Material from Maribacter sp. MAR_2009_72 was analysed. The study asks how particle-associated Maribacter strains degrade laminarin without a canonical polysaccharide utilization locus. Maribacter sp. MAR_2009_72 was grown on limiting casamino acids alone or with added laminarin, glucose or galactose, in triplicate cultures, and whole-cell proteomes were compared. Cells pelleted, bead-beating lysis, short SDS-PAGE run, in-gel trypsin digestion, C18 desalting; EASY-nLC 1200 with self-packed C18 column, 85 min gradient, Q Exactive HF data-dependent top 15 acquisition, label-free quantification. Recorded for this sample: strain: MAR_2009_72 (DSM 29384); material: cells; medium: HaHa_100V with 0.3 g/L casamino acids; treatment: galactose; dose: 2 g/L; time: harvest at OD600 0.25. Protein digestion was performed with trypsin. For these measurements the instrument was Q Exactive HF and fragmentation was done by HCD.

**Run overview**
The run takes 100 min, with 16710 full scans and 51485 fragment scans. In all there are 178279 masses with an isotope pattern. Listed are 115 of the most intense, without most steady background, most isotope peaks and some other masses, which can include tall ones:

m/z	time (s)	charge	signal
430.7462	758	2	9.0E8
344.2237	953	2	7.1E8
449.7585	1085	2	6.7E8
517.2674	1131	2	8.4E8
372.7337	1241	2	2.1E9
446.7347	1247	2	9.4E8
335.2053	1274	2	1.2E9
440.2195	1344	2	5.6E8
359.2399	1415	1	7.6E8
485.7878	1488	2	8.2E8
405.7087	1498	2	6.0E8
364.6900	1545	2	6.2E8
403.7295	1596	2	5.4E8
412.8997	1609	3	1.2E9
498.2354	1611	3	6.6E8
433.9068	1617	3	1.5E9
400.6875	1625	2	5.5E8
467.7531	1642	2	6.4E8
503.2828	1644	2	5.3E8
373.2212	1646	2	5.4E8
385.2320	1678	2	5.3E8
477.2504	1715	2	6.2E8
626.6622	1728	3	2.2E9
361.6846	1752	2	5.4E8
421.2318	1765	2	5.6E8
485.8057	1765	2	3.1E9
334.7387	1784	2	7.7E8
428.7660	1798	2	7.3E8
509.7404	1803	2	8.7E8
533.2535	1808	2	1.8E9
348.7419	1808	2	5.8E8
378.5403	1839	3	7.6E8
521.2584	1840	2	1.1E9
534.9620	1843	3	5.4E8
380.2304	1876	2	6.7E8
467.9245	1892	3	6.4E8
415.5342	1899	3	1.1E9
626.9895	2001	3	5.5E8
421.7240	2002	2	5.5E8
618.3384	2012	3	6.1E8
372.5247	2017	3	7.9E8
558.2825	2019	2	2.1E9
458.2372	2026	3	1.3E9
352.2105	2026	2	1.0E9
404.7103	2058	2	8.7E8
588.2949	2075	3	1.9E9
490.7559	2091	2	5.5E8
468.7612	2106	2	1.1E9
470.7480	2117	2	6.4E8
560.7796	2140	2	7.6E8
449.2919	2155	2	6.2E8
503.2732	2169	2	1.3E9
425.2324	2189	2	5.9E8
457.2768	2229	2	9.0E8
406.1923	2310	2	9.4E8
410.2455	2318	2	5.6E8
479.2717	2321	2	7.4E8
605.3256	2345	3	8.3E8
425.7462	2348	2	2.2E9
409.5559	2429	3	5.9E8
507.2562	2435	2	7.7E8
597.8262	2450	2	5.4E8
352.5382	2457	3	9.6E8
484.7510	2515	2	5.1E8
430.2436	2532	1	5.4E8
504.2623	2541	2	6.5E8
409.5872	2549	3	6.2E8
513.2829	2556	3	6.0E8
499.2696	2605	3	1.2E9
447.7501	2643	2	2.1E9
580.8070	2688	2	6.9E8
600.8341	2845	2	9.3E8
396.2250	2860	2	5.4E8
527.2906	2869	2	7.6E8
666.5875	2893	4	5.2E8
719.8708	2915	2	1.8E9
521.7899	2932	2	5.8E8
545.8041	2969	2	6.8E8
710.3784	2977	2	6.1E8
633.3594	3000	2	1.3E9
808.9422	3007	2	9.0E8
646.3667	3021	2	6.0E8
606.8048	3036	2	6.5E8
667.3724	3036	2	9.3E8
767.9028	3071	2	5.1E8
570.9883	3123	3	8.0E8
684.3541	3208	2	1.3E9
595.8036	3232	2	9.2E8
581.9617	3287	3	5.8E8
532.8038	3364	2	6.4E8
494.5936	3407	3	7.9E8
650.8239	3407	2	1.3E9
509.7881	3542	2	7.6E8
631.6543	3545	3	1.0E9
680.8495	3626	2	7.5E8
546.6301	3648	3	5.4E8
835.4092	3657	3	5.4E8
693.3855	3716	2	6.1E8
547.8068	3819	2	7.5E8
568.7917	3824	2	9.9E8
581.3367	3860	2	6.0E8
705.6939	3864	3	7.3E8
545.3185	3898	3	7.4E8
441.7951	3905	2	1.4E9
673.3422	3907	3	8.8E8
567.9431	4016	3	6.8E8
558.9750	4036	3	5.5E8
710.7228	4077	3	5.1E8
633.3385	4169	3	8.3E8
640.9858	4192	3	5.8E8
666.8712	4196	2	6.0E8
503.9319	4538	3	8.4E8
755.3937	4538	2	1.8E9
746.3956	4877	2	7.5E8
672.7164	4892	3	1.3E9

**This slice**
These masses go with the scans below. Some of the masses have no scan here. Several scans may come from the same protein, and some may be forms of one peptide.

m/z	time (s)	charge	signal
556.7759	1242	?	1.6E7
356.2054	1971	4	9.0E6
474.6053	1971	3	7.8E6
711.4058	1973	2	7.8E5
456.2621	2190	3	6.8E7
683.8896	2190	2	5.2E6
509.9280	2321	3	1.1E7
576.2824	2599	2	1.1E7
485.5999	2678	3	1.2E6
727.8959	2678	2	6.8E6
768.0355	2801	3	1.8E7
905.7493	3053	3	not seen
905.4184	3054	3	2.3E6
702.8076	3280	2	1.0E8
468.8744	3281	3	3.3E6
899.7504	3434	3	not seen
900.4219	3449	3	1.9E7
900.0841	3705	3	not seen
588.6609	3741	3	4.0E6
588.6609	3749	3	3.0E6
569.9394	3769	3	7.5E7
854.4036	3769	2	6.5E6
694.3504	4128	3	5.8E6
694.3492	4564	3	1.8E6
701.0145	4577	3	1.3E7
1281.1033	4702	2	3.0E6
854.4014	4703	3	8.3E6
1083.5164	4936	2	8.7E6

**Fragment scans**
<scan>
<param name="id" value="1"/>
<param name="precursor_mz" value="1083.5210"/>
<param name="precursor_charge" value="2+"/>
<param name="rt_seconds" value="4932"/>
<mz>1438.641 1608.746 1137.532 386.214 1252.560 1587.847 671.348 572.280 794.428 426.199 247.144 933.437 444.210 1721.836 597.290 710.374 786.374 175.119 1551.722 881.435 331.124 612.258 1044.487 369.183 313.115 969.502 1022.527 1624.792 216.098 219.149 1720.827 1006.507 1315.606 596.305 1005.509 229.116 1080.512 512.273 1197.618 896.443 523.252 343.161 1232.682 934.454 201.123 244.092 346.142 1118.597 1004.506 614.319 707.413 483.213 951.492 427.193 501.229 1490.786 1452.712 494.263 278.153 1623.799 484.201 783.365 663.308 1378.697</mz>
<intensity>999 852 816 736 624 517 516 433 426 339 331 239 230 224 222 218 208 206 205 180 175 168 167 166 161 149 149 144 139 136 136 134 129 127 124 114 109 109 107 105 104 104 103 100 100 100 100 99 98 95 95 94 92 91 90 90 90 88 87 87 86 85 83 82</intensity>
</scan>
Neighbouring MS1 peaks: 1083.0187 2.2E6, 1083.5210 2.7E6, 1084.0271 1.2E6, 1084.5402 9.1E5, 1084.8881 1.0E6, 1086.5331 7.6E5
Candidate: IDNTLGLWDGFFDVGEPNR with an M+1 precursor, probability 99%
What each peak is:
175.12 y1
201.12 a2
216.10 int. NT
229.12 b2
313.12 int. DNT-H2O
331.12 int. DNT
343.16 b3
386.21 y3
426.20 b4-H2O
444.21 b4
572.28 y5
596.31 b6-H2O
597.29 b6-NH3
614.32 b6
671.35 y6
710.37 b7-NH3
786.37 y7
896.44 b8-NH3
933.44 y8
1080.51 y9
1137.53 y10
1252.56 y11
1438.64 y12
1551.72 y13
1608.75 y14
1721.84 y15

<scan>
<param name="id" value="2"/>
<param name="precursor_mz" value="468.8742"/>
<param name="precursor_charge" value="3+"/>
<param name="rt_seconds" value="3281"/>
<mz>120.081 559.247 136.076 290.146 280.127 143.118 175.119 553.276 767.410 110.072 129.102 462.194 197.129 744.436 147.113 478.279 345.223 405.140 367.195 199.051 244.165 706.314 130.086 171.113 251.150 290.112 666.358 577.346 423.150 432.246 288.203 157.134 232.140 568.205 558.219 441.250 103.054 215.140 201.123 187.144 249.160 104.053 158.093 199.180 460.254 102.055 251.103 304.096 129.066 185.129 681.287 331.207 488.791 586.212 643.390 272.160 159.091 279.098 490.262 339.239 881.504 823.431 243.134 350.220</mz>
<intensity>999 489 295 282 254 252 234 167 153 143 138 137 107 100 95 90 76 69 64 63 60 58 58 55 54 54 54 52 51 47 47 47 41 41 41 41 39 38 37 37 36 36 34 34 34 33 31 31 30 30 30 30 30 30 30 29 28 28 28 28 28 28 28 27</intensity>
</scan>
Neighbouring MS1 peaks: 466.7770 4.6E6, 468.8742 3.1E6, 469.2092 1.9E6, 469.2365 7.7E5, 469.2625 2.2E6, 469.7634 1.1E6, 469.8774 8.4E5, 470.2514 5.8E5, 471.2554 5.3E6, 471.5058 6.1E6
Candidate: YDGSYIFPGDDR, probability 99%
What each peak is:
120.08 Imm-F
136.08 Imm-Y
158.09 y1-NH3
175.12 y1
251.10 a2
279.10 b2
280.13 y5²⁺
290.15 y2
405.14 b4-H2O
423.15 b4
462.19 y4
558.22 a5
559.25 y5
568.21 b5-H2O
586.21 b5
681.29 b6-H2O
706.31 y6
Probable co-eluting peptide: GLTIWGYK/2 at m/z 469.26, with y1 147.11, b2 171.11, b3 272.16, y3 367.20, y4 553.28, y5 666.36, y6 767.41

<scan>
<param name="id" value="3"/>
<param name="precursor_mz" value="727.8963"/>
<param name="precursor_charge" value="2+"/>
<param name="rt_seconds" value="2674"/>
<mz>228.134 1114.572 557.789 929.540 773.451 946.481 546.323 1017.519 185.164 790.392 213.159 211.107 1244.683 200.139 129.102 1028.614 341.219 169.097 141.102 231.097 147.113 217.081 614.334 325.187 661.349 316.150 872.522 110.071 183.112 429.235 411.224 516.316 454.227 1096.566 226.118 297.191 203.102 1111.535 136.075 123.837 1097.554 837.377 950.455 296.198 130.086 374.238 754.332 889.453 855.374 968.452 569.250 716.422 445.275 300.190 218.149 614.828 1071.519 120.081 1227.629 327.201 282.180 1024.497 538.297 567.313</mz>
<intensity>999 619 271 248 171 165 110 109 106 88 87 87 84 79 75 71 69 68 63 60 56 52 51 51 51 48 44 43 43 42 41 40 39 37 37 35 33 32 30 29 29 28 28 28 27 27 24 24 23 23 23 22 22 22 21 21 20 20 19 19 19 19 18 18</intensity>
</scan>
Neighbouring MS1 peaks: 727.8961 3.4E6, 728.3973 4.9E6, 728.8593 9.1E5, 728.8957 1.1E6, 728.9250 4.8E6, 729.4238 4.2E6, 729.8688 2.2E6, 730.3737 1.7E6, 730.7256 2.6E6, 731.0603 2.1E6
Candidate: INIPAGVEDGQTIK, probability 99%
What each peak is:
129.10 y1-H2O
130.09 y1-NH3
141.10 int. PA-CO
147.11 y1
169.10 int. PA
200.14 a2
211.11 b2-NH3
226.12 int. PAG
228.13 b2
282.18 int. IPA
325.19 int. NIP
341.22 b3
454.23 int. PAGVE
546.32 y5
557.79 y11²⁺
614.33 y12²⁺
661.35 y6
790.39 y7
889.45 y8
946.48 y9
1017.52 y10
1096.57 y11-H2O
1097.55 y11-NH3
1114.57 y11

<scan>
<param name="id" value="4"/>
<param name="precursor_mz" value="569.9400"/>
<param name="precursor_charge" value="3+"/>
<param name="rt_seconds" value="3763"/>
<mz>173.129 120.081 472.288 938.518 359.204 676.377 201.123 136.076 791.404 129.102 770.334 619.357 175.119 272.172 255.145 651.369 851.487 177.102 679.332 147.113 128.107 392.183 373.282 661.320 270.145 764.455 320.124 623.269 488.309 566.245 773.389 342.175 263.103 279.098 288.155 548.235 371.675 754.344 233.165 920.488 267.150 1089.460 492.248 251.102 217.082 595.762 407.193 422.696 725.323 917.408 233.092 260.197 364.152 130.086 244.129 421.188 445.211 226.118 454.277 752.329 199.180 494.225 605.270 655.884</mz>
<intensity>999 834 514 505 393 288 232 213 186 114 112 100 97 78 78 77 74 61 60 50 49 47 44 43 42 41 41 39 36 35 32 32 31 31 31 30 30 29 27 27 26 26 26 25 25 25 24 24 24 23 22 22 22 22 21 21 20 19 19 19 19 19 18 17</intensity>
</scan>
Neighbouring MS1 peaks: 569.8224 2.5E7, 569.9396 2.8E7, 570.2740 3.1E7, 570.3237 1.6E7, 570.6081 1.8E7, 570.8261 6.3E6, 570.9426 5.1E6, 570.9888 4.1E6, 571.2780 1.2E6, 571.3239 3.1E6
Candidate: YDKSEFFDGFISPR, probability 99%
What each peak is:
120.08 Imm-F
136.08 Imm-Y
175.12 y1
217.08 int. SE
244.13 int. DK
251.10 a2
255.15 y2-NH3
263.10 int. FD
272.17 y2
279.10 b2
320.12 int. FDG
342.18 y3-NH3
359.20 y3
364.15 int. SEF
407.19 b3
454.28 y4-H2O
472.29 y4
492.25 int. KSEF
494.23 b4
619.36 y5
623.27 b5
676.38 y6
752.33 b6-H2O
770.33 b6
773.39 y7-H2O
791.40 y7
917.41 b7
1089.46 b9
Probable co-eluting peptide: TVSSLYDLIK/2 at m/z 569.82, with y1 147.11, b2 201.12, y2 260.20, b3 288.16, y3 373.28, y4 488.31, y5 651.37, y6 764.46, y7 851.49, y8 938.52

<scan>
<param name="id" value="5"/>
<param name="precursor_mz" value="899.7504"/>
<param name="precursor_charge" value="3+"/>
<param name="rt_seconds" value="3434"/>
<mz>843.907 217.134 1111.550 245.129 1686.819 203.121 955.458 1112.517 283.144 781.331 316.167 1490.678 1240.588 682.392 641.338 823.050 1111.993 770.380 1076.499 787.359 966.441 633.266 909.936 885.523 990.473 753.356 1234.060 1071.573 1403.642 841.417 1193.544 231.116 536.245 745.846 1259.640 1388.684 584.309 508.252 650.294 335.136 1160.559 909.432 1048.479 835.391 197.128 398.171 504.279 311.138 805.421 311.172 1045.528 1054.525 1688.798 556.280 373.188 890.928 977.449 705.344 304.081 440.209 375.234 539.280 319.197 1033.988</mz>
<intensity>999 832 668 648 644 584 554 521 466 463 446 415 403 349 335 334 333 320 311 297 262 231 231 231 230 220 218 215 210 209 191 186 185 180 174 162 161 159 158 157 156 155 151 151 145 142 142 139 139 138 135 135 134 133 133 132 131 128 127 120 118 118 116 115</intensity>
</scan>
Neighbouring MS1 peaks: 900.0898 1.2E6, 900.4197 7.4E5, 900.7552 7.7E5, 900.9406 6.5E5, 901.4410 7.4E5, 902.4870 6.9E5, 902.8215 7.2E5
Candidate: MVPFAGYNMPVSYEGVNAEHETVR, probability 99%
Protein: Aminomethyltransferase (gcvT, A0ABU7IXM6, Maribacter cobaltidurans)
What each peak is:
197.13 int. VP
203.12 a2
217.13 int. PF-CO
231.12 b2
245.13 int. PF
316.17 int. PFA
335.14 int. GYN
373.19 int. PFAG
375.23 y3
504.28 y4
556.28 y10²⁺
641.34 y5
650.29 int. PFAGYN
745.85 y13²⁺
753.36 y6-NH3
770.38 y6
823.05 y22³⁺
835.39 y15-NH3²⁺
841.42 y7
843.91 y15²⁺
909.43 y16²⁺
909.94 y16²⁺+i
955.46 y8
966.44 y17²⁺
1054.53 y9
1076.50 y19²⁺
1111.55 y10
1111.99 y20²⁺
1234.06 y22²⁺
1240.59 y11
1403.64 y12
1490.68 y13
1686.82 y15

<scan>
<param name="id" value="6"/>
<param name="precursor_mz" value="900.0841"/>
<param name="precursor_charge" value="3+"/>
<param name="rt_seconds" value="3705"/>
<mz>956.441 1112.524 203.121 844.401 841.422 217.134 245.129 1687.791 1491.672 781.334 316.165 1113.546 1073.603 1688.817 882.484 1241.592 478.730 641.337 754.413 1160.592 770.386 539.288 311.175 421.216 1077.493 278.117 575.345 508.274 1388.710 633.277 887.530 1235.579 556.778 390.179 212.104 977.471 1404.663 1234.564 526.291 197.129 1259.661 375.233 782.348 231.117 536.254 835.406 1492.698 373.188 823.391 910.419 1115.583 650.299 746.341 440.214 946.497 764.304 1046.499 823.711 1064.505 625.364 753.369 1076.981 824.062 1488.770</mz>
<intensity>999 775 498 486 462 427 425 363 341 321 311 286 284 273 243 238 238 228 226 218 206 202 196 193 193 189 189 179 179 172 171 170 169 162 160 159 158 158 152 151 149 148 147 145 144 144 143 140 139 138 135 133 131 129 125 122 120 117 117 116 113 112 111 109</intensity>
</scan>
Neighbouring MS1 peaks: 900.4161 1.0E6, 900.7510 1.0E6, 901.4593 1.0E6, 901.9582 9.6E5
Compared with scan 5, the neutral mass is about 1.00 Da heavier. The peaks in common include scan 5's b2, y3, y5, y6 and y7. Moved by the same mass, divided by the ion's charge: scan 5's y8 to 956.44, y10²⁺ to 556.78, y11 to 1241.59, y12 to 1404.66, y13 to 1491.67.
Candidate: MVPFAGYNMPVSYEGVN(deam)AEHETVR, probability 99%
Protein: Aminomethyltransferase (gcvT, A0ABU7IXM6, Maribacter cobaltidurans)
What each peak is:
197.13 int. VP
203.12 a2
217.13 int. PF-CO
231.12 b2
245.13 int. PF
278.12 int. YN
316.17 int. PFA
373.19 int. PFAG
375.23 y3
421.22 y7²⁺
478.73 y8²⁺
536.25 int. PFAGY
556.78 y10²⁺
641.34 y5
650.30 int. PFAGYN
746.34 y13²⁺
770.39 y6
823.39 y7-H2O
835.41 y15-H2O²⁺
841.42 y7
844.40 y15²⁺
956.44 y8
1076.98 y19²⁺
1112.52 y10
1234.56 y22²⁺
1241.59 y11
1404.66 y12
1491.67 y13
1687.79 y15

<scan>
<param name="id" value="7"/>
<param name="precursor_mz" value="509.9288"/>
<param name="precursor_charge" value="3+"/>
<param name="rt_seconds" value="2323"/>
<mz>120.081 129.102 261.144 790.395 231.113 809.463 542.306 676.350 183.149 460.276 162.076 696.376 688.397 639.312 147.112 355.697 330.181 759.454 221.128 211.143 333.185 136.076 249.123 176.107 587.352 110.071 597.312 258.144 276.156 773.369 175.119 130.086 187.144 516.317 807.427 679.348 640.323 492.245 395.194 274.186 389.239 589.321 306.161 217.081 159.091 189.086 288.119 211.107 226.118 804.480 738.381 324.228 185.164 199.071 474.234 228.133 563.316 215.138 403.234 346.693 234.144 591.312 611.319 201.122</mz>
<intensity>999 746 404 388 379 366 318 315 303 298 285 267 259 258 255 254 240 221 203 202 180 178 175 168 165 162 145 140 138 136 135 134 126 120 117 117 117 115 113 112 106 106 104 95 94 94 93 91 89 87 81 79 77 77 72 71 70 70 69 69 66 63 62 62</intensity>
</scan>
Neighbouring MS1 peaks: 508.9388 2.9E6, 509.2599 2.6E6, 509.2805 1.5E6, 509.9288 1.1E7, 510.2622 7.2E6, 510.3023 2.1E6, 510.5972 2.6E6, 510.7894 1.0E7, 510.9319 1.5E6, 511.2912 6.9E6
Candidate: FTKDFVNSEALEK, probability 99%
Protein: Aminomethyltransferase (gcvT, A0ABU7IXM6, Maribacter cobaltidurans)
What each peak is:
120.08 Imm-F
129.10 y1-H2O
130.09 y1-NH3
147.11 y1
221.13 a2
231.11 b2-H2O
249.12 b2
258.14 y2-H2O
276.16 y2
288.12 int. SEA
389.24 y3
460.28 y4
474.23 b4-H2O
492.25 b4
589.32 y5
611.32 a5
639.31 b5
640.32 y11²⁺
676.35 y6
738.38 b6
773.37 y7-NH3
790.40 y7

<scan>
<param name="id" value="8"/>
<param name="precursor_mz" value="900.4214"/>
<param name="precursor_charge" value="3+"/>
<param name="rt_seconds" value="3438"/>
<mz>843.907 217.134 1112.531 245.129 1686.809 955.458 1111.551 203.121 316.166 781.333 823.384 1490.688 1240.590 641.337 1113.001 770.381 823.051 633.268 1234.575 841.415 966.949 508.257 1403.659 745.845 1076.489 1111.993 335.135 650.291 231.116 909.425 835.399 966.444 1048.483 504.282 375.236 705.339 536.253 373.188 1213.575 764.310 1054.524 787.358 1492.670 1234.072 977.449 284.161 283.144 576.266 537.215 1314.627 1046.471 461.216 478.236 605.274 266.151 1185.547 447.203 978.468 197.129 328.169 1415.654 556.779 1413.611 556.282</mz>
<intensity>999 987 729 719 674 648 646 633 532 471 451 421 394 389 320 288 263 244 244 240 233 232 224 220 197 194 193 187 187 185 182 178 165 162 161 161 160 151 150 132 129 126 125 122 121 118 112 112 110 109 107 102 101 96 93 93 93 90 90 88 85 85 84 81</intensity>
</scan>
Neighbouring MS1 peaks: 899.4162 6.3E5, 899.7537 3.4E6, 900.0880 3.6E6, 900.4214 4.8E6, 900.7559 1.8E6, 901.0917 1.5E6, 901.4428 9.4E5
Candidate: MVPFAGYNMPVSYEGVNAEHETVR with an M+2 precursor, probability 99%
Protein: Aminomethyltransferase (gcvT, A0ABU7IXM6, Maribacter cobaltidurans)
What each peak is:
197.13 int. VP
203.12 a2
217.13 int. PF-CO
231.12 b2
245.13 int. PF
266.15 int. PVS-H2O
284.16 int. PVS
316.17 int. PFA
328.17 b3
335.14 int. GYN
373.19 int. PFAG
375.24 y3
478.24 y8²⁺
504.28 y4
536.25 int. PFAGY
556.28 y10²⁺
556.78 y10²⁺+i
576.27 int. PVSYE
641.34 y5
650.29 int. PFAGYN
745.85 y13²⁺
770.38 y6
823.05 y22³⁺
823.38 y22³⁺+i
835.40 y15-NH3²⁺
841.42 y7
843.91 y15²⁺
909.43 y16²⁺
955.46 y8
966.44 y17²⁺
966.95 y17²⁺+i
1054.52 y9
1076.49 y19²⁺
1111.55 y10
1185.55 y21²⁺
1234.07 y22²⁺
1234.58 y22²⁺+i
1240.59 y11
1403.66 y12
1490.69 y13
1686.81 y15

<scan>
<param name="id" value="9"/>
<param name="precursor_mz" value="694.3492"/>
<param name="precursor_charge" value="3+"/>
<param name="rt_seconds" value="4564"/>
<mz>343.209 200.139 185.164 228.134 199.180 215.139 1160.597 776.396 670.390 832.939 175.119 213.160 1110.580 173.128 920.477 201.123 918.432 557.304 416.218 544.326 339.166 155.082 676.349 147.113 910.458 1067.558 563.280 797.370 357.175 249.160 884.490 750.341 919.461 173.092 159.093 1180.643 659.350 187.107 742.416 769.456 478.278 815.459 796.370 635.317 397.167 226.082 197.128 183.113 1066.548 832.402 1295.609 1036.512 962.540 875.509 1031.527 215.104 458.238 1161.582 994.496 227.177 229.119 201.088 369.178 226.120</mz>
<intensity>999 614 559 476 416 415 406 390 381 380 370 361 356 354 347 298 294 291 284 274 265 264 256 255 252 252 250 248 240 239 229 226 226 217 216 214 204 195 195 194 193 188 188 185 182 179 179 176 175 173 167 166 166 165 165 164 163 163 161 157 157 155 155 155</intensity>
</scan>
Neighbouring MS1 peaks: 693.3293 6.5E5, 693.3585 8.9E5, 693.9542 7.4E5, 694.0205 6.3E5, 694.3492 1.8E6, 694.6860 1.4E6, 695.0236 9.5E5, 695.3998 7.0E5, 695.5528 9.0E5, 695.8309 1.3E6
Candidate: SKDNAIIVVEDFDFDTPR, probability 60%
What each peak is:
175.12 y1
635.32 y5
742.42 b7
750.34 y6
Probable co-eluting peptide: ELNEEQRLWDVLVDPAR/3 at m/z 694.69, with y3 343.21, b3 357.18, y4 458.24, y5 557.30, y6 670.39, y7 769.46, y8 884.49

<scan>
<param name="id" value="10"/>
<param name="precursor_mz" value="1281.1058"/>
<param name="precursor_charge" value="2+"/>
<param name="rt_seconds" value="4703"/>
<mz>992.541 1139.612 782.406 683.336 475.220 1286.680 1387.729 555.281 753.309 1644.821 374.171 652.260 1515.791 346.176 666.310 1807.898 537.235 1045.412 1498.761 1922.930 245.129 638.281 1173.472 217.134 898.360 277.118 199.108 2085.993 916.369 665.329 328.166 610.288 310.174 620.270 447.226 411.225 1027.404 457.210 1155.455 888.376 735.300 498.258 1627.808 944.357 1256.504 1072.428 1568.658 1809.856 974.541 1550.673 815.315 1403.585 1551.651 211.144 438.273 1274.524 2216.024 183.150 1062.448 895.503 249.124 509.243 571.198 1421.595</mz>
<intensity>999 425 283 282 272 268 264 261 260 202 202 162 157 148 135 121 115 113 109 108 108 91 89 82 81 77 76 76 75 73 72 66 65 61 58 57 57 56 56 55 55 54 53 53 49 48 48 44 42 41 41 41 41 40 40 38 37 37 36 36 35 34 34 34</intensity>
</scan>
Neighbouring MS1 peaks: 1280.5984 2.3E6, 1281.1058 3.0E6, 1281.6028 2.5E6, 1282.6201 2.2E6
Candidate: TPFEYDYEQTFFPIVQGSTYK with an M+1 precursor, probability 99%
What each peak is:
183.15 int. PI-CO
199.11 b2
211.14 int. PI
217.13 int. PF-CO
245.13 int. PF
249.12 int. TF
277.12 int. FE
310.17 y2
328.17 b3-H2O
346.18 b3
374.17 int. PFE
411.23 y3
438.27 int. PIVQ
447.23 a4
457.21 b4-H2O
475.22 b4
498.26 y4
537.24 int. PFEY
555.28 y5
610.29 a5
620.27 b5-H2O
638.28 b5
652.26 int. PFEYD
665.33 y6-H2O
666.31 y6-NH3
683.34 y6
735.30 b6-H2O
753.31 b6
782.41 y7
888.38 a7
895.50 y8
898.36 b7-H2O
916.37 b7
974.54 y9-H2O
992.54 y9
1027.40 b8-H2O
1045.41 b8
1139.61 y10
1155.46 b9-H2O
1173.47 b9
1256.50 b10-H2O
1274.52 b10
1286.68 y11
1387.73 y12
1403.59 b11-H2O
1421.60 b11
1498.76 y13-NH3
1515.79 y13
1551.65 b12-NH3
1568.66 b12
1627.81 y14-NH3
1644.82 y14
1807.90 y15
1922.93 y16
2085.99 y17

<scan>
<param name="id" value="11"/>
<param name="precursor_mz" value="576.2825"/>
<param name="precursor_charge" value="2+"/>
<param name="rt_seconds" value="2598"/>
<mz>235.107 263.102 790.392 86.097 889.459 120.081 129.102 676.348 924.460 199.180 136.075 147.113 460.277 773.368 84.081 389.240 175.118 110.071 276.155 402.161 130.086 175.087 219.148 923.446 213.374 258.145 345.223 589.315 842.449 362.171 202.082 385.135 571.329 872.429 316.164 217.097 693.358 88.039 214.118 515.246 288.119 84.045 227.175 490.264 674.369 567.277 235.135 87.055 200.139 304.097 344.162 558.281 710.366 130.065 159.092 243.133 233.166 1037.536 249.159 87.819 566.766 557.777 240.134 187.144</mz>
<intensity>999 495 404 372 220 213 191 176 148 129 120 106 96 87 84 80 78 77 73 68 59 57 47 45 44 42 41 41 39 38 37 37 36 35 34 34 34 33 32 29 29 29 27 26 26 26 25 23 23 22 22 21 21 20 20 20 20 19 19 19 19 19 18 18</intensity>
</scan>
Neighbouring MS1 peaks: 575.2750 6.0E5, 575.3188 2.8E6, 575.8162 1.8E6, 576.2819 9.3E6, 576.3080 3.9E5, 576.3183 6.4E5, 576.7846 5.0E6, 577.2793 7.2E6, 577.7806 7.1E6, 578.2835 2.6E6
Relative to scan 7, this peptide measures about 376.21 Da lighter. Recurring here: that scan's y1, y2, y3, y4, y5, y6 and y7. Moved by the same mass: scan 7's b5 to 263.10 (b2 here), b6 to 362.17 (b3 here).
Candidate: DFVNSEALEK, probability 99%
Protein: Aminomethyltransferase (gcvT, A0ABU7IXM6, Maribacter cobaltidurans)
What each peak is:
84.05 Imm-E-H2O
84.08 Imm-K-NH3
86.10 Imm-L/I
87.06 Imm-N
88.04 a1
120.08 Imm-F
129.10 y1-H2O
130.09 y1-NH3
147.11 y1
202.08 int. NS
214.12 int. VN
235.11 a2
243.13 int. LE
258.15 y2-H2O
263.10 b2
276.16 y2
288.12 int. SEA
344.16 b3-H2O
362.17 b3
389.24 y3
402.16 int. NSEA
460.28 y4
567.28 parent-H2O²⁺
589.32 y5
676.35 y6
773.37 y7-NH3
790.39 y7
872.43 y8-NH3
889.46 y8

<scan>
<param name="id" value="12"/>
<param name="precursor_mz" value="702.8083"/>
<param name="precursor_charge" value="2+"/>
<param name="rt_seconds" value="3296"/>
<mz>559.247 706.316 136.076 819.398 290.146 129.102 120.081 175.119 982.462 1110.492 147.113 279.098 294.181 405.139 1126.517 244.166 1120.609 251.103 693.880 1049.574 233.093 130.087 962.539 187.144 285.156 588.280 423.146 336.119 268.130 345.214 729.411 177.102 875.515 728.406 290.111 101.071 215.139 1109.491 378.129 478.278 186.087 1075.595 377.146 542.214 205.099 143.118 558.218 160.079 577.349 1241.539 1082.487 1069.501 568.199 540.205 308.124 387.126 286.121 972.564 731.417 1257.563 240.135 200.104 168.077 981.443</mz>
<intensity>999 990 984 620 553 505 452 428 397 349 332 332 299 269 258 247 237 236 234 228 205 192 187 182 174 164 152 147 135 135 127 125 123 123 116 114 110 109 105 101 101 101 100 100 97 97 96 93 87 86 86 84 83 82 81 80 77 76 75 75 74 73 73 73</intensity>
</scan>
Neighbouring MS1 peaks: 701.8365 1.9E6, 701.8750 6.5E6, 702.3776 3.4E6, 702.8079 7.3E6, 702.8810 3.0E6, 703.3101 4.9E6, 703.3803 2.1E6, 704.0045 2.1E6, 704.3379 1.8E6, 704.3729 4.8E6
The same neutral mass as scan 2, in a different charge state and at about the same time. Shared peaks include that scan's b2, y1, y2, y5 and y6.
Candidate: YDGSYIFPGDDR, probability 99%
What each peak is:
120.08 Imm-F
136.08 Imm-Y
175.12 y1
251.10 a2
279.10 b2
290.15 y2
308.12 a3
336.12 b3
405.14 b4-H2O
559.25 y5
568.20 b5-H2O
706.32 y6
819.40 y7
982.46 y8
1069.50 y9
1109.49 y10-NH3
1126.52 y10
1241.54 y11

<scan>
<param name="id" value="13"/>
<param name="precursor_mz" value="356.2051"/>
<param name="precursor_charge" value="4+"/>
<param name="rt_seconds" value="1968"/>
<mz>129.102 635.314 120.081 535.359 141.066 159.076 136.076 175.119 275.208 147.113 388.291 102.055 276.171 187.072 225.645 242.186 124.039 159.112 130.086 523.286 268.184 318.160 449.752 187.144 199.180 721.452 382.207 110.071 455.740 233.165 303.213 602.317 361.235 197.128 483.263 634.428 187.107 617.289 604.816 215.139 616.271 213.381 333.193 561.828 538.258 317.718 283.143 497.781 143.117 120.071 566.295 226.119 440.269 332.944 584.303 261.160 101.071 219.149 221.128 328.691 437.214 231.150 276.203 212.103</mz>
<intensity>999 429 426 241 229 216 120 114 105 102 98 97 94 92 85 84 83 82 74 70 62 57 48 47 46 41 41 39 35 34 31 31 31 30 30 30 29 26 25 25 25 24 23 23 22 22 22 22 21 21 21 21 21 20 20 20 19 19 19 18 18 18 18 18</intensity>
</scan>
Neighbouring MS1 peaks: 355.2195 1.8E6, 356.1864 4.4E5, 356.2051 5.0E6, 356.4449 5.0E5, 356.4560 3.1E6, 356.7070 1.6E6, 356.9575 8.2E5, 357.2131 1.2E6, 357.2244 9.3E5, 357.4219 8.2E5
Candidate: GELKDGTSVFLKK, probability 99%
What each peak is:
102.06 Imm-E
120.08 Imm-F
129.10 y1-H2O
130.09 y1-NH3
147.11 y1
159.08 a2
187.07 b2
268.18 y4²⁺
275.21 y2
317.72 y5²⁺
361.24 y6²⁺
388.29 y3
440.27 y8²⁺
497.78 y9²⁺
535.36 y4
561.83 y10²⁺
634.43 y5

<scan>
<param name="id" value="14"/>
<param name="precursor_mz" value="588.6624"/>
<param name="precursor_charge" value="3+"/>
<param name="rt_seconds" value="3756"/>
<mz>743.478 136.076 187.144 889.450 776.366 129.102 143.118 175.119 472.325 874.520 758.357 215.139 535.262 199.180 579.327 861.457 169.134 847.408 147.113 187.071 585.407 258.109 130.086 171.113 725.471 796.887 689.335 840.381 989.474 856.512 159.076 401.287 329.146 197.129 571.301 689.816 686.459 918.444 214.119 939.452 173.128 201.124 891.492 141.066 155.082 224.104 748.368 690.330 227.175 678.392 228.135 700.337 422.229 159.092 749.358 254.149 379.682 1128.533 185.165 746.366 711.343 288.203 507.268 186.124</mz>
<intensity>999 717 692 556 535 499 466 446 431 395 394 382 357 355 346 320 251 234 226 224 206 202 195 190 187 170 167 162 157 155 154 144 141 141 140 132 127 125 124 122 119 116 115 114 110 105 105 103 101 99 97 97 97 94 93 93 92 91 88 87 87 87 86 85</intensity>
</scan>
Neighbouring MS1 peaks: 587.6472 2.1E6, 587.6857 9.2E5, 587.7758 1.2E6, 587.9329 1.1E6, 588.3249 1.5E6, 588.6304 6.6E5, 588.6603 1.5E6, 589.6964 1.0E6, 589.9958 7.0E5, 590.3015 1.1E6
Candidate: RQSYPGSLMGTLALLR with an M+1 precursor, probability 99%
What each peak is:
136.08 Imm-Y
141.07 int. GT-H2O
155.08 int. PG
159.08 int. GT
173.13 int. SL-CO
175.12 y1
187.14 int. TL-CO
197.13 int. TL-H2O
199.18 int. LL-CO
201.12 int. SL
215.14 int. TL
227.18 int. LL
288.20 y2
379.68 b7-H2O²⁺
401.29 y3
472.33 y4
507.27 a4
535.26 b4
585.41 y5
686.46 y6
689.34 b6
725.47 y7-H2O
743.48 y7
748.37 a7
758.36 b7-H2O
776.37 b7
856.51 y8-H2O
861.46 a8
874.52 y8
889.45 b8

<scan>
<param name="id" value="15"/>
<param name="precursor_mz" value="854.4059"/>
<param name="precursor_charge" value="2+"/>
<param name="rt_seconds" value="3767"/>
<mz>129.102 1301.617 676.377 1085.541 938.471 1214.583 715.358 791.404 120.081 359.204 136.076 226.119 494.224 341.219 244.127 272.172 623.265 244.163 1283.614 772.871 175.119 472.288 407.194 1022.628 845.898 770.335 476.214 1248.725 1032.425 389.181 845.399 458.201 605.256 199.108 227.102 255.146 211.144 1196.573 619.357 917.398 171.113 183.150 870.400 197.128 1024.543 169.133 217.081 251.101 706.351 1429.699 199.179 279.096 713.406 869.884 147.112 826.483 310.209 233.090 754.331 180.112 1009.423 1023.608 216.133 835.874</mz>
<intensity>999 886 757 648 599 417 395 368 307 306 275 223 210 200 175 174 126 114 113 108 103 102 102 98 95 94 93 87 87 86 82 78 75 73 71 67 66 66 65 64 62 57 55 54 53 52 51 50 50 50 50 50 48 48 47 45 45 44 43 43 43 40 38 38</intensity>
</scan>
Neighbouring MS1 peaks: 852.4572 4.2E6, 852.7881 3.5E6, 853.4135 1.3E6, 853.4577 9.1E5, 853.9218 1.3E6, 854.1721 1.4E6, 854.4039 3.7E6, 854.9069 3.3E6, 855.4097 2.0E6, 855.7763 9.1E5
The same neutral mass as scan 4, at another charge and at about the same time. Recurring here: scan 4's b7, y1, y2, y3, y4, y5, y6 and y7.
Candidate: YDKSEFFDGFISPR, probability 99%
What each peak is:
120.08 Imm-F
136.08 Imm-Y
175.12 y1
216.13 int. KS
217.08 int. SE
244.13 int. DK
251.10 a2
255.15 y2-NH3
272.17 y2
279.10 b2
359.20 y3
389.18 b3-H2O
407.19 b3
472.29 y4
476.21 b4-H2O
494.22 b4
605.26 b5-H2O
619.36 y5
623.27 b5
676.38 y6
706.35 y12-H2O²⁺
715.36 y12²⁺
770.34 b6
772.87 y13²⁺
791.40 y7
845.40 parent-H2O²⁺
845.90 parent-NH3²⁺
917.40 b7
938.47 y8
1032.43 b8
1085.54 y9
1196.57 y10-H2O
1214.58 y10
1283.61 y11-H2O
1301.62 y11
1429.70 y12

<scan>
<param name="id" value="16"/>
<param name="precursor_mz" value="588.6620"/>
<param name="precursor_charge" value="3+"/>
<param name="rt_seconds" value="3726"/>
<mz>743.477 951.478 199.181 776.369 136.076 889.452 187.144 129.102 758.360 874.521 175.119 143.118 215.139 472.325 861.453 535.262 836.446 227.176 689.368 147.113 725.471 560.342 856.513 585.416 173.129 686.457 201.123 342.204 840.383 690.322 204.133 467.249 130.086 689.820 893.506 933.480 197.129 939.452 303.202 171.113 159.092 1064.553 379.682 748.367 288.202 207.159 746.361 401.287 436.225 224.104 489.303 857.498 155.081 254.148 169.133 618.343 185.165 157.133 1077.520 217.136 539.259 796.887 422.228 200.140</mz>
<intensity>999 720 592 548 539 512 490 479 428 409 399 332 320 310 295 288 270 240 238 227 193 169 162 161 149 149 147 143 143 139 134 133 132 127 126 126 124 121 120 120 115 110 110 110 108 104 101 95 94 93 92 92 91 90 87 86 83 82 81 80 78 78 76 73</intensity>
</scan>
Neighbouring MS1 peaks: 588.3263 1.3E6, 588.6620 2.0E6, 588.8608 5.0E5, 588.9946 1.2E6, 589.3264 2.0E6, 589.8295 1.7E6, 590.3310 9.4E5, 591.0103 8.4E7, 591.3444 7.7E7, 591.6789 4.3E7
Candidate: RQSYPGSLMGTLALLR with an M+1 precursor, probability 99%
What each peak is:
136.08 Imm-Y
155.08 int. PG
173.13 int. SL-CO
175.12 y1
187.14 int. TL-CO
197.13 int. TL-H2O
199.18 int. LL-CO
201.12 int. SL
215.14 int. TL
227.18 int. LL
288.20 y2
379.68 b7-H2O²⁺
401.29 y3
436.23 b8-H2O²⁺
472.33 y4
535.26 b4
539.26 b10²⁺
686.46 y6
725.47 y7-H2O
743.48 y7
758.36 b7-H2O
776.37 b7
856.51 y8-H2O
857.50 y8-NH3
861.45 a8
874.52 y8
889.45 b8
1077.52 b10

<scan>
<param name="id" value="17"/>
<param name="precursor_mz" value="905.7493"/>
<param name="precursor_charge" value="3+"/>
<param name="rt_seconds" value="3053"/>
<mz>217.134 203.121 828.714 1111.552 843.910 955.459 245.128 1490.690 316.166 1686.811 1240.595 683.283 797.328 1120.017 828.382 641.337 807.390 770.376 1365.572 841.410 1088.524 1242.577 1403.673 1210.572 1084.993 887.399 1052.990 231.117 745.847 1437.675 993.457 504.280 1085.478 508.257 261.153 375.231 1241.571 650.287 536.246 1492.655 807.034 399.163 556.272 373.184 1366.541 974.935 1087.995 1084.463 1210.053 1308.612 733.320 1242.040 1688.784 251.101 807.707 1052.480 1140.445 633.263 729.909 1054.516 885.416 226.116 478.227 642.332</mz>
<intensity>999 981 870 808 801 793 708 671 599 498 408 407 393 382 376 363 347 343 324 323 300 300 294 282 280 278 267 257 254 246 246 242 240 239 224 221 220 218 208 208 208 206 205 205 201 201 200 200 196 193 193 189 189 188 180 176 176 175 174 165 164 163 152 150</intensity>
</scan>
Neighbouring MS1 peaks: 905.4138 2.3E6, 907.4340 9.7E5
Candidate: MVPFAGYN(deam)M(ox)PVSYEGVNAEHETVR with an M+1 precursor, probability 65%; else MVPFAGYNM(ox)PVSYEGVNAEHETVR with an M+2 precursor, probability 25%
Protein: Aminomethyltransferase (gcvT, A0ABU7IXM6, Maribacter cobaltidurans)
What each peak is (first sequence):
203.12 a2
217.13 int. PF-CO
231.12 b2
245.13 int. PF
251.10 int. SY
316.17 int. PFA
375.23 y3
478.23 y8²⁺
504.28 y4
556.27 y10²⁺
641.34 y5
745.85 y13²⁺
770.38 y6
828.71 y22³⁺
841.41 y7
843.91 y15²⁺
955.46 y8
974.94 y17²⁺
1052.99 y19-CH4SO²⁺
1054.52 y9
1084.99 y19²⁺
1111.55 y10
1240.60 y11
1242.58 y22²⁺
1403.67 y12
1490.69 y13
1686.81 y15

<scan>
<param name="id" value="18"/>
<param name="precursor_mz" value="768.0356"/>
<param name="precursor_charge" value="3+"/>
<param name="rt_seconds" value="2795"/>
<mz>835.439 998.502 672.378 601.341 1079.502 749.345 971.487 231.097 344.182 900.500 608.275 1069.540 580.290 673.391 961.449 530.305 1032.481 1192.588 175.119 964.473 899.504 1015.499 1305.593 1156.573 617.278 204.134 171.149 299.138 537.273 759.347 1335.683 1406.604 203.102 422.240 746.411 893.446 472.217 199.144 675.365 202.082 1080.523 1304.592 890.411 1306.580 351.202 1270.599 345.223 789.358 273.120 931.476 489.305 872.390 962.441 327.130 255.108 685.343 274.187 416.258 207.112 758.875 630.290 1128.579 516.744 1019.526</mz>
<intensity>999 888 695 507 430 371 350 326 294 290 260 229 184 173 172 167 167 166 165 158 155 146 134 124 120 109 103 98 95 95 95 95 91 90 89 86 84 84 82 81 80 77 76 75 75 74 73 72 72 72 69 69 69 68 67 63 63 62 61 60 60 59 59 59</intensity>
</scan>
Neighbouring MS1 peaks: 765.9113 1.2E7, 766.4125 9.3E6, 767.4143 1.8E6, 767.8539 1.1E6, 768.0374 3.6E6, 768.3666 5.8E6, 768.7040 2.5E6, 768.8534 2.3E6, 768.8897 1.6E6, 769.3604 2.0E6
Candidate: VSTKDEETAANSAYYAANAAVR, probability 99%
What each peak is:
175.12 y1
202.08 int. NS
255.11 int. ANS-H2O
273.12 int. ANS
274.19 y2
345.22 y3
472.22 b9-H2O²⁺
516.74 b10²⁺
530.31 y5
601.34 y6
608.28 b12-H2O²⁺
617.28 b12²⁺
672.38 y7
789.36 b7
835.44 y8
872.39 b8-H2O
890.41 b8
961.45 b9
998.50 y9
1032.48 b10
1069.54 y10
1156.57 y11
1270.60 y12
1304.59 b13
Probable co-eluting peptide: TELIDAM(ox)AADAGITK/2 at m/z 768.38, with b2 231.10, b3 344.18, y5 489.31, y7 675.37, y10 964.47, y11 1079.50, y12 1192.59

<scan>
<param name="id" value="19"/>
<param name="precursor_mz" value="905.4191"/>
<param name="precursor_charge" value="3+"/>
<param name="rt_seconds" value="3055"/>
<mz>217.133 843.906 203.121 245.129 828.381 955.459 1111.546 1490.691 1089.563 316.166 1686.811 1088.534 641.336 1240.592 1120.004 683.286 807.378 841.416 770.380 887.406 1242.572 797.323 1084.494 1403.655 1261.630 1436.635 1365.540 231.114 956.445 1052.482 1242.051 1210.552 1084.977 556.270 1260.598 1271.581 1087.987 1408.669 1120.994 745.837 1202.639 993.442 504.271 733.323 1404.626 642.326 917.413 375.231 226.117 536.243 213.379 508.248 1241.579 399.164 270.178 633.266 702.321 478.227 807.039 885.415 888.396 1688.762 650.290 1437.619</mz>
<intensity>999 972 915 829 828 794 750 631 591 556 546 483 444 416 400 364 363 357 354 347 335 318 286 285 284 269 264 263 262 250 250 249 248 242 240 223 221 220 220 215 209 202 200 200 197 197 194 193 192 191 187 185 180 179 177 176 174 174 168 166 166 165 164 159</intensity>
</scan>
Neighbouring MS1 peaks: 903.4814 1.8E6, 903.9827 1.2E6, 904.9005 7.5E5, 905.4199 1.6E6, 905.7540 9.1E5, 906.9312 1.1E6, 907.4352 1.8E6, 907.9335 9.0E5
Candidate: MVPFAGYNM(ox)PVSYEGVNAEHETVR with an M+1 precursor, probability 99%
Protein: Aminomethyltransferase (gcvT, A0ABU7IXM6, Maribacter cobaltidurans)
What each peak is:
203.12 a2
217.13 int. PF-CO
231.11 b2
245.13 int. PF
316.17 int. PFA
375.23 y3
478.23 y8²⁺
504.27 y4
556.27 y10²⁺
641.34 y5
650.29 int. PFAGYN
702.32 y12²⁺
745.84 y13²⁺
770.38 y6
828.38 y22³⁺
841.42 y7
843.91 y15²⁺
917.41 y16²⁺
955.46 y8
1052.48 y19-CH4SO²⁺
1084.49 y19²⁺
1111.55 y10
1120.00 y20²⁺
1240.59 y11
1242.05 y22²⁺
1403.66 y12
1490.69 y13
1686.81 y15

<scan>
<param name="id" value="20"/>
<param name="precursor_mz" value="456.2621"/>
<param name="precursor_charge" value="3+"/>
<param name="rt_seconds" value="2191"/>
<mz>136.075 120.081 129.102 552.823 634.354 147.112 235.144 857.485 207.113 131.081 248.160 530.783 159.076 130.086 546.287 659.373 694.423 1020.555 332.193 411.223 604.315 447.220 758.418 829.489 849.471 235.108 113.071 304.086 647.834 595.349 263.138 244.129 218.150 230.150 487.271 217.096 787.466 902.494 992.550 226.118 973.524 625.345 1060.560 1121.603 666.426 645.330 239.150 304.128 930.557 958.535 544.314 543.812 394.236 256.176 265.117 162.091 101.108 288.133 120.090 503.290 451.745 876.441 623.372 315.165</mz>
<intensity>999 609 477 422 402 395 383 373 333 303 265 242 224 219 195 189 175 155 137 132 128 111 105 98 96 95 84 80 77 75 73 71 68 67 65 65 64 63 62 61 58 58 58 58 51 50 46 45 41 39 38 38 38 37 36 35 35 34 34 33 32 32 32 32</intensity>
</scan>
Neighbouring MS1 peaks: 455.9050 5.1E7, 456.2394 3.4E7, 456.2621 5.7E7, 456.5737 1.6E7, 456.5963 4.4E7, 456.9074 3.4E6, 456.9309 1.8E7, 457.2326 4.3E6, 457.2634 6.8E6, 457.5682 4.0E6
Candidate: VYVRPELVYTK, probability 99%
What each peak is:
101.11 Imm-K
129.10 y1-H2O
130.09 y1-NH3
136.08 Imm-Y
147.11 y1
230.15 y2-H2O
235.14 a2
248.16 y2
256.18 int. VR
263.14 b2
265.12 int. YT
411.22 y3
503.29 y8²⁺
544.31 y9-NH3²⁺
552.82 y9²⁺
623.37 y5
625.35 y10-H2O²⁺
634.35 y10²⁺
829.49 a7
849.47 y7
857.49 b7
Probable co-eluting peptide: ASFSADKLVDNAK/3 at m/z 455.91, with b2 159.08, y2 218.15, y3 332.19, y4 447.22, y5 546.29, y6 659.37, y7 787.47, y8 902.49, y9 973.52, y10 1060.56

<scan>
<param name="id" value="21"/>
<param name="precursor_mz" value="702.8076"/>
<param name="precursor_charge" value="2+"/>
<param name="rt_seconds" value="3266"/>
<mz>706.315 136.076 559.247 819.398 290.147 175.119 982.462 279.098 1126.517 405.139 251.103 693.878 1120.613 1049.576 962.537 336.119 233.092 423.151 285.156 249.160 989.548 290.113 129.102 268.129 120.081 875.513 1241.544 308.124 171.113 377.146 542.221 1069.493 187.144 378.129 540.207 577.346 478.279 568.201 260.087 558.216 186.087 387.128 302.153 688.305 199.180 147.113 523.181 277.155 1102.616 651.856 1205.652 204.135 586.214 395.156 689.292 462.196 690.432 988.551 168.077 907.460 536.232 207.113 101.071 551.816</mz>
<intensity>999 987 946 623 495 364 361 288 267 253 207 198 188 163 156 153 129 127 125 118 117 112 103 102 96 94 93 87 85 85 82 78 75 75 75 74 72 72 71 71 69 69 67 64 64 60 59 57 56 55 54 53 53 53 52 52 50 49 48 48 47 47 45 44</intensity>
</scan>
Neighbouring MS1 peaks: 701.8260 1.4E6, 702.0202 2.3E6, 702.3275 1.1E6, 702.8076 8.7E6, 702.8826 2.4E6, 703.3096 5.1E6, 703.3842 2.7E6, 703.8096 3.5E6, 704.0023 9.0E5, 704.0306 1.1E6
Same neutral mass as scan 2, in a different charge state and at about the same time. Shared peaks include that scan's b2, b4, b5, y1, y2, y4, y5 and y6.
Candidate: YDGSYIFPGDDR, probability 99%
What each peak is:
120.08 Imm-F
136.08 Imm-Y
175.12 y1
249.16 int. YI-CO
251.10 a2
260.09 int. DGS
277.16 int. YI
279.10 b2
290.15 y2
308.12 a3
336.12 b3
395.16 a4
405.14 b4-H2O
423.15 b4
462.20 y4
542.22 y5-NH3
558.22 a5
559.25 y5
568.20 b5-H2O
586.21 b5
688.31 y6-H2O
689.29 y6-NH3
706.32 y6
819.40 y7
982.46 y8
1069.49 y9
1126.52 y10
1241.54 y11
Probable co-eluting peptide: QGVASSGQIVFGVR/2 at m/z 702.89, with b2 186.09, b3 285.16, y4 478.28, y5 577.35, y6 690.43, y8 875.51, y9 962.54, y10 1049.58, y11 1120.61

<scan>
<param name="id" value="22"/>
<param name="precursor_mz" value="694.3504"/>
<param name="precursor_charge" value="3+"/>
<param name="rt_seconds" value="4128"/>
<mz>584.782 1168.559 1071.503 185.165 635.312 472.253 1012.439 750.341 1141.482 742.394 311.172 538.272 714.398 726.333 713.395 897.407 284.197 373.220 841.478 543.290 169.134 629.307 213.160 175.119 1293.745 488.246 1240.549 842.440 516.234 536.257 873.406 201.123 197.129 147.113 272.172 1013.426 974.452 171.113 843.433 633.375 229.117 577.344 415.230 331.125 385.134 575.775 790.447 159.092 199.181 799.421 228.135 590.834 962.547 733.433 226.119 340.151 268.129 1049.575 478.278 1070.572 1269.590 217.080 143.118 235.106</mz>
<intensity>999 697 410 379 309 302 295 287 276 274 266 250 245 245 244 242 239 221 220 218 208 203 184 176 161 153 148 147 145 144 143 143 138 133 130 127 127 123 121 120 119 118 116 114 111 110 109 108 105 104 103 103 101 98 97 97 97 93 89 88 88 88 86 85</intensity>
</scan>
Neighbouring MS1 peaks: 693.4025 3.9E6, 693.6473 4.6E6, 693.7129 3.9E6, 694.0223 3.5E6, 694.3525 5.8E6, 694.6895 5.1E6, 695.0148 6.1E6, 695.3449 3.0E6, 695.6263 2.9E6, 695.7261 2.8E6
Candidate: SKDNAIIVVEDFDFDTPR, probability 90%
What each peak is:
175.12 y1
272.17 y2
373.22 y3
488.25 y4
635.31 y5
750.34 y6
841.48 b8
897.41 y7
1012.44 y8
1141.48 y9
1240.55 y10

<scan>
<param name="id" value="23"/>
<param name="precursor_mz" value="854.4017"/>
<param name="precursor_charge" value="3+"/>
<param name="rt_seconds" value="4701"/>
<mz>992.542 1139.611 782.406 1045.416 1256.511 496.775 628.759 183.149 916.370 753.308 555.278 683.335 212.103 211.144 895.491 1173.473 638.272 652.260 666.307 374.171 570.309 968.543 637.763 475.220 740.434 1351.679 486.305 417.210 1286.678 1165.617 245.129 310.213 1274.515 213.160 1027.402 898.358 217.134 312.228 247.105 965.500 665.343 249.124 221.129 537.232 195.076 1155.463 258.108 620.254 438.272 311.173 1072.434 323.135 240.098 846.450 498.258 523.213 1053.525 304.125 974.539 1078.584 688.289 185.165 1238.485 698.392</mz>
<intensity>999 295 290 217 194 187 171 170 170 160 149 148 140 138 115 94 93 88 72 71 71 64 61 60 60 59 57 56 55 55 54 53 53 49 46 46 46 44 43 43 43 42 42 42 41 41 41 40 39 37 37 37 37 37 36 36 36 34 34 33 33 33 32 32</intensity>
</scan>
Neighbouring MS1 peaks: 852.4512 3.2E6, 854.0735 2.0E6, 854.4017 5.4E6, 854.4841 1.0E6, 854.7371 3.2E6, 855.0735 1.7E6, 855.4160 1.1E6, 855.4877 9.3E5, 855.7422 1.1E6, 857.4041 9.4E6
Candidate: TPFEYDYEQTFFPIVQGSTYK with an M+1 precursor, probability 98%
What each peak is:
183.15 int. PI-CO
185.17 int. IV-CO
211.14 int. PI
213.16 int. IV
217.13 int. PF-CO
221.13 int. TF-CO
240.10 int. EQ-H2O
245.13 int. PF
249.12 int. TF
258.11 int. EQ
310.21 int. PIV
374.17 int. PFE
438.27 int. PIVQ
475.22 b4
496.78 y9²⁺
498.26 y4
537.23 int. PFEY
555.28 y5
570.31 y10²⁺
652.26 int. PFEYD
666.31 y6-NH3
683.34 y6
753.31 b6
782.41 y7
895.49 y8
898.36 b7-H2O
916.37 b7
974.54 y9-H2O
992.54 y9
1027.40 b8-H2O
1045.42 b8
1139.61 y10
1155.46 b9-H2O
1173.47 b9
1256.51 b10-H2O
1274.52 b10
1286.68 y11

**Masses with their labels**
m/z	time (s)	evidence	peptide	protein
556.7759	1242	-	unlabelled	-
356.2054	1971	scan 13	GELKDGTSVFLKK	-
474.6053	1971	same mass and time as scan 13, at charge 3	GELKDGTSVFLKK	-
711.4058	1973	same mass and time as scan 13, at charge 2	GELKDGTSVFLKK	-
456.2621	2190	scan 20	VYVRPELVYTK	-
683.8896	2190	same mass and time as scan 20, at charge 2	VYVRPELVYTK	-
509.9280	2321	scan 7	FTKDFVNSEALEK	gcvT
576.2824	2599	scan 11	DFVNSEALEK	gcvT
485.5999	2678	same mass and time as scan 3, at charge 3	INIPAGVEDGQTIK	-
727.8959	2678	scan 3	INIPAGVEDGQTIK	-
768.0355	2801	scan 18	VSTKDEETAANSAYYAANAAVR	-
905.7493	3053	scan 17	MVPFAGYN(deam)M(ox)PVSYEGVNAEHETVR with an M+1 precursor (uncertain)	gcvT
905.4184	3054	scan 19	MVPFAGYNM(ox)PVSYEGVNAEHETVR with an M+1 precursor	gcvT
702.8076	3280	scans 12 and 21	YDGSYIFPGDDR	-
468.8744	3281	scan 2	YDGSYIFPGDDR	-
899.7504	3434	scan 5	MVPFAGYNMPVSYEGVNAEHETVR	gcvT
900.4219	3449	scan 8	MVPFAGYNMPVSYEGVNAEHETVR with an M+2 precursor	gcvT
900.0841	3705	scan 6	MVPFAGYNMPVSYEGVN(deam)AEHETVR	gcvT
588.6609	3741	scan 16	RQSYPGSLMGTLALLR with an M+1 precursor	-
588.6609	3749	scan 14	RQSYPGSLMGTLALLR with an M+1 precursor	-
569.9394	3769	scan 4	YDKSEFFDGFISPR	-
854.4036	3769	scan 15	YDKSEFFDGFISPR	-
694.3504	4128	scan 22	SKDNAIIVVEDFDFDTPR	-
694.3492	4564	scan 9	SKDNAIIVVEDFDFDTPR (uncertain)	-
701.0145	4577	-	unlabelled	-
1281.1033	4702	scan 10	TPFEYDYEQTFFPIVQGSTYK with an M+1 precursor	-
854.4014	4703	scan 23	TPFEYDYEQTFFPIVQGSTYK with an M+1 precursor	-
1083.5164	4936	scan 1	IDNTLGLWDGFFDVGEPNR with an M+1 precursor	-

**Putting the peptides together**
- Scans 5, 6, 7, 8, 11, 17 and 19: 3 peptides of Aminomethyltransferase (gcvT, A0ABU7IXM6, Maribacter cobaltidurans). These scans cover residues 17-40 and 261-273 of its 361 residues.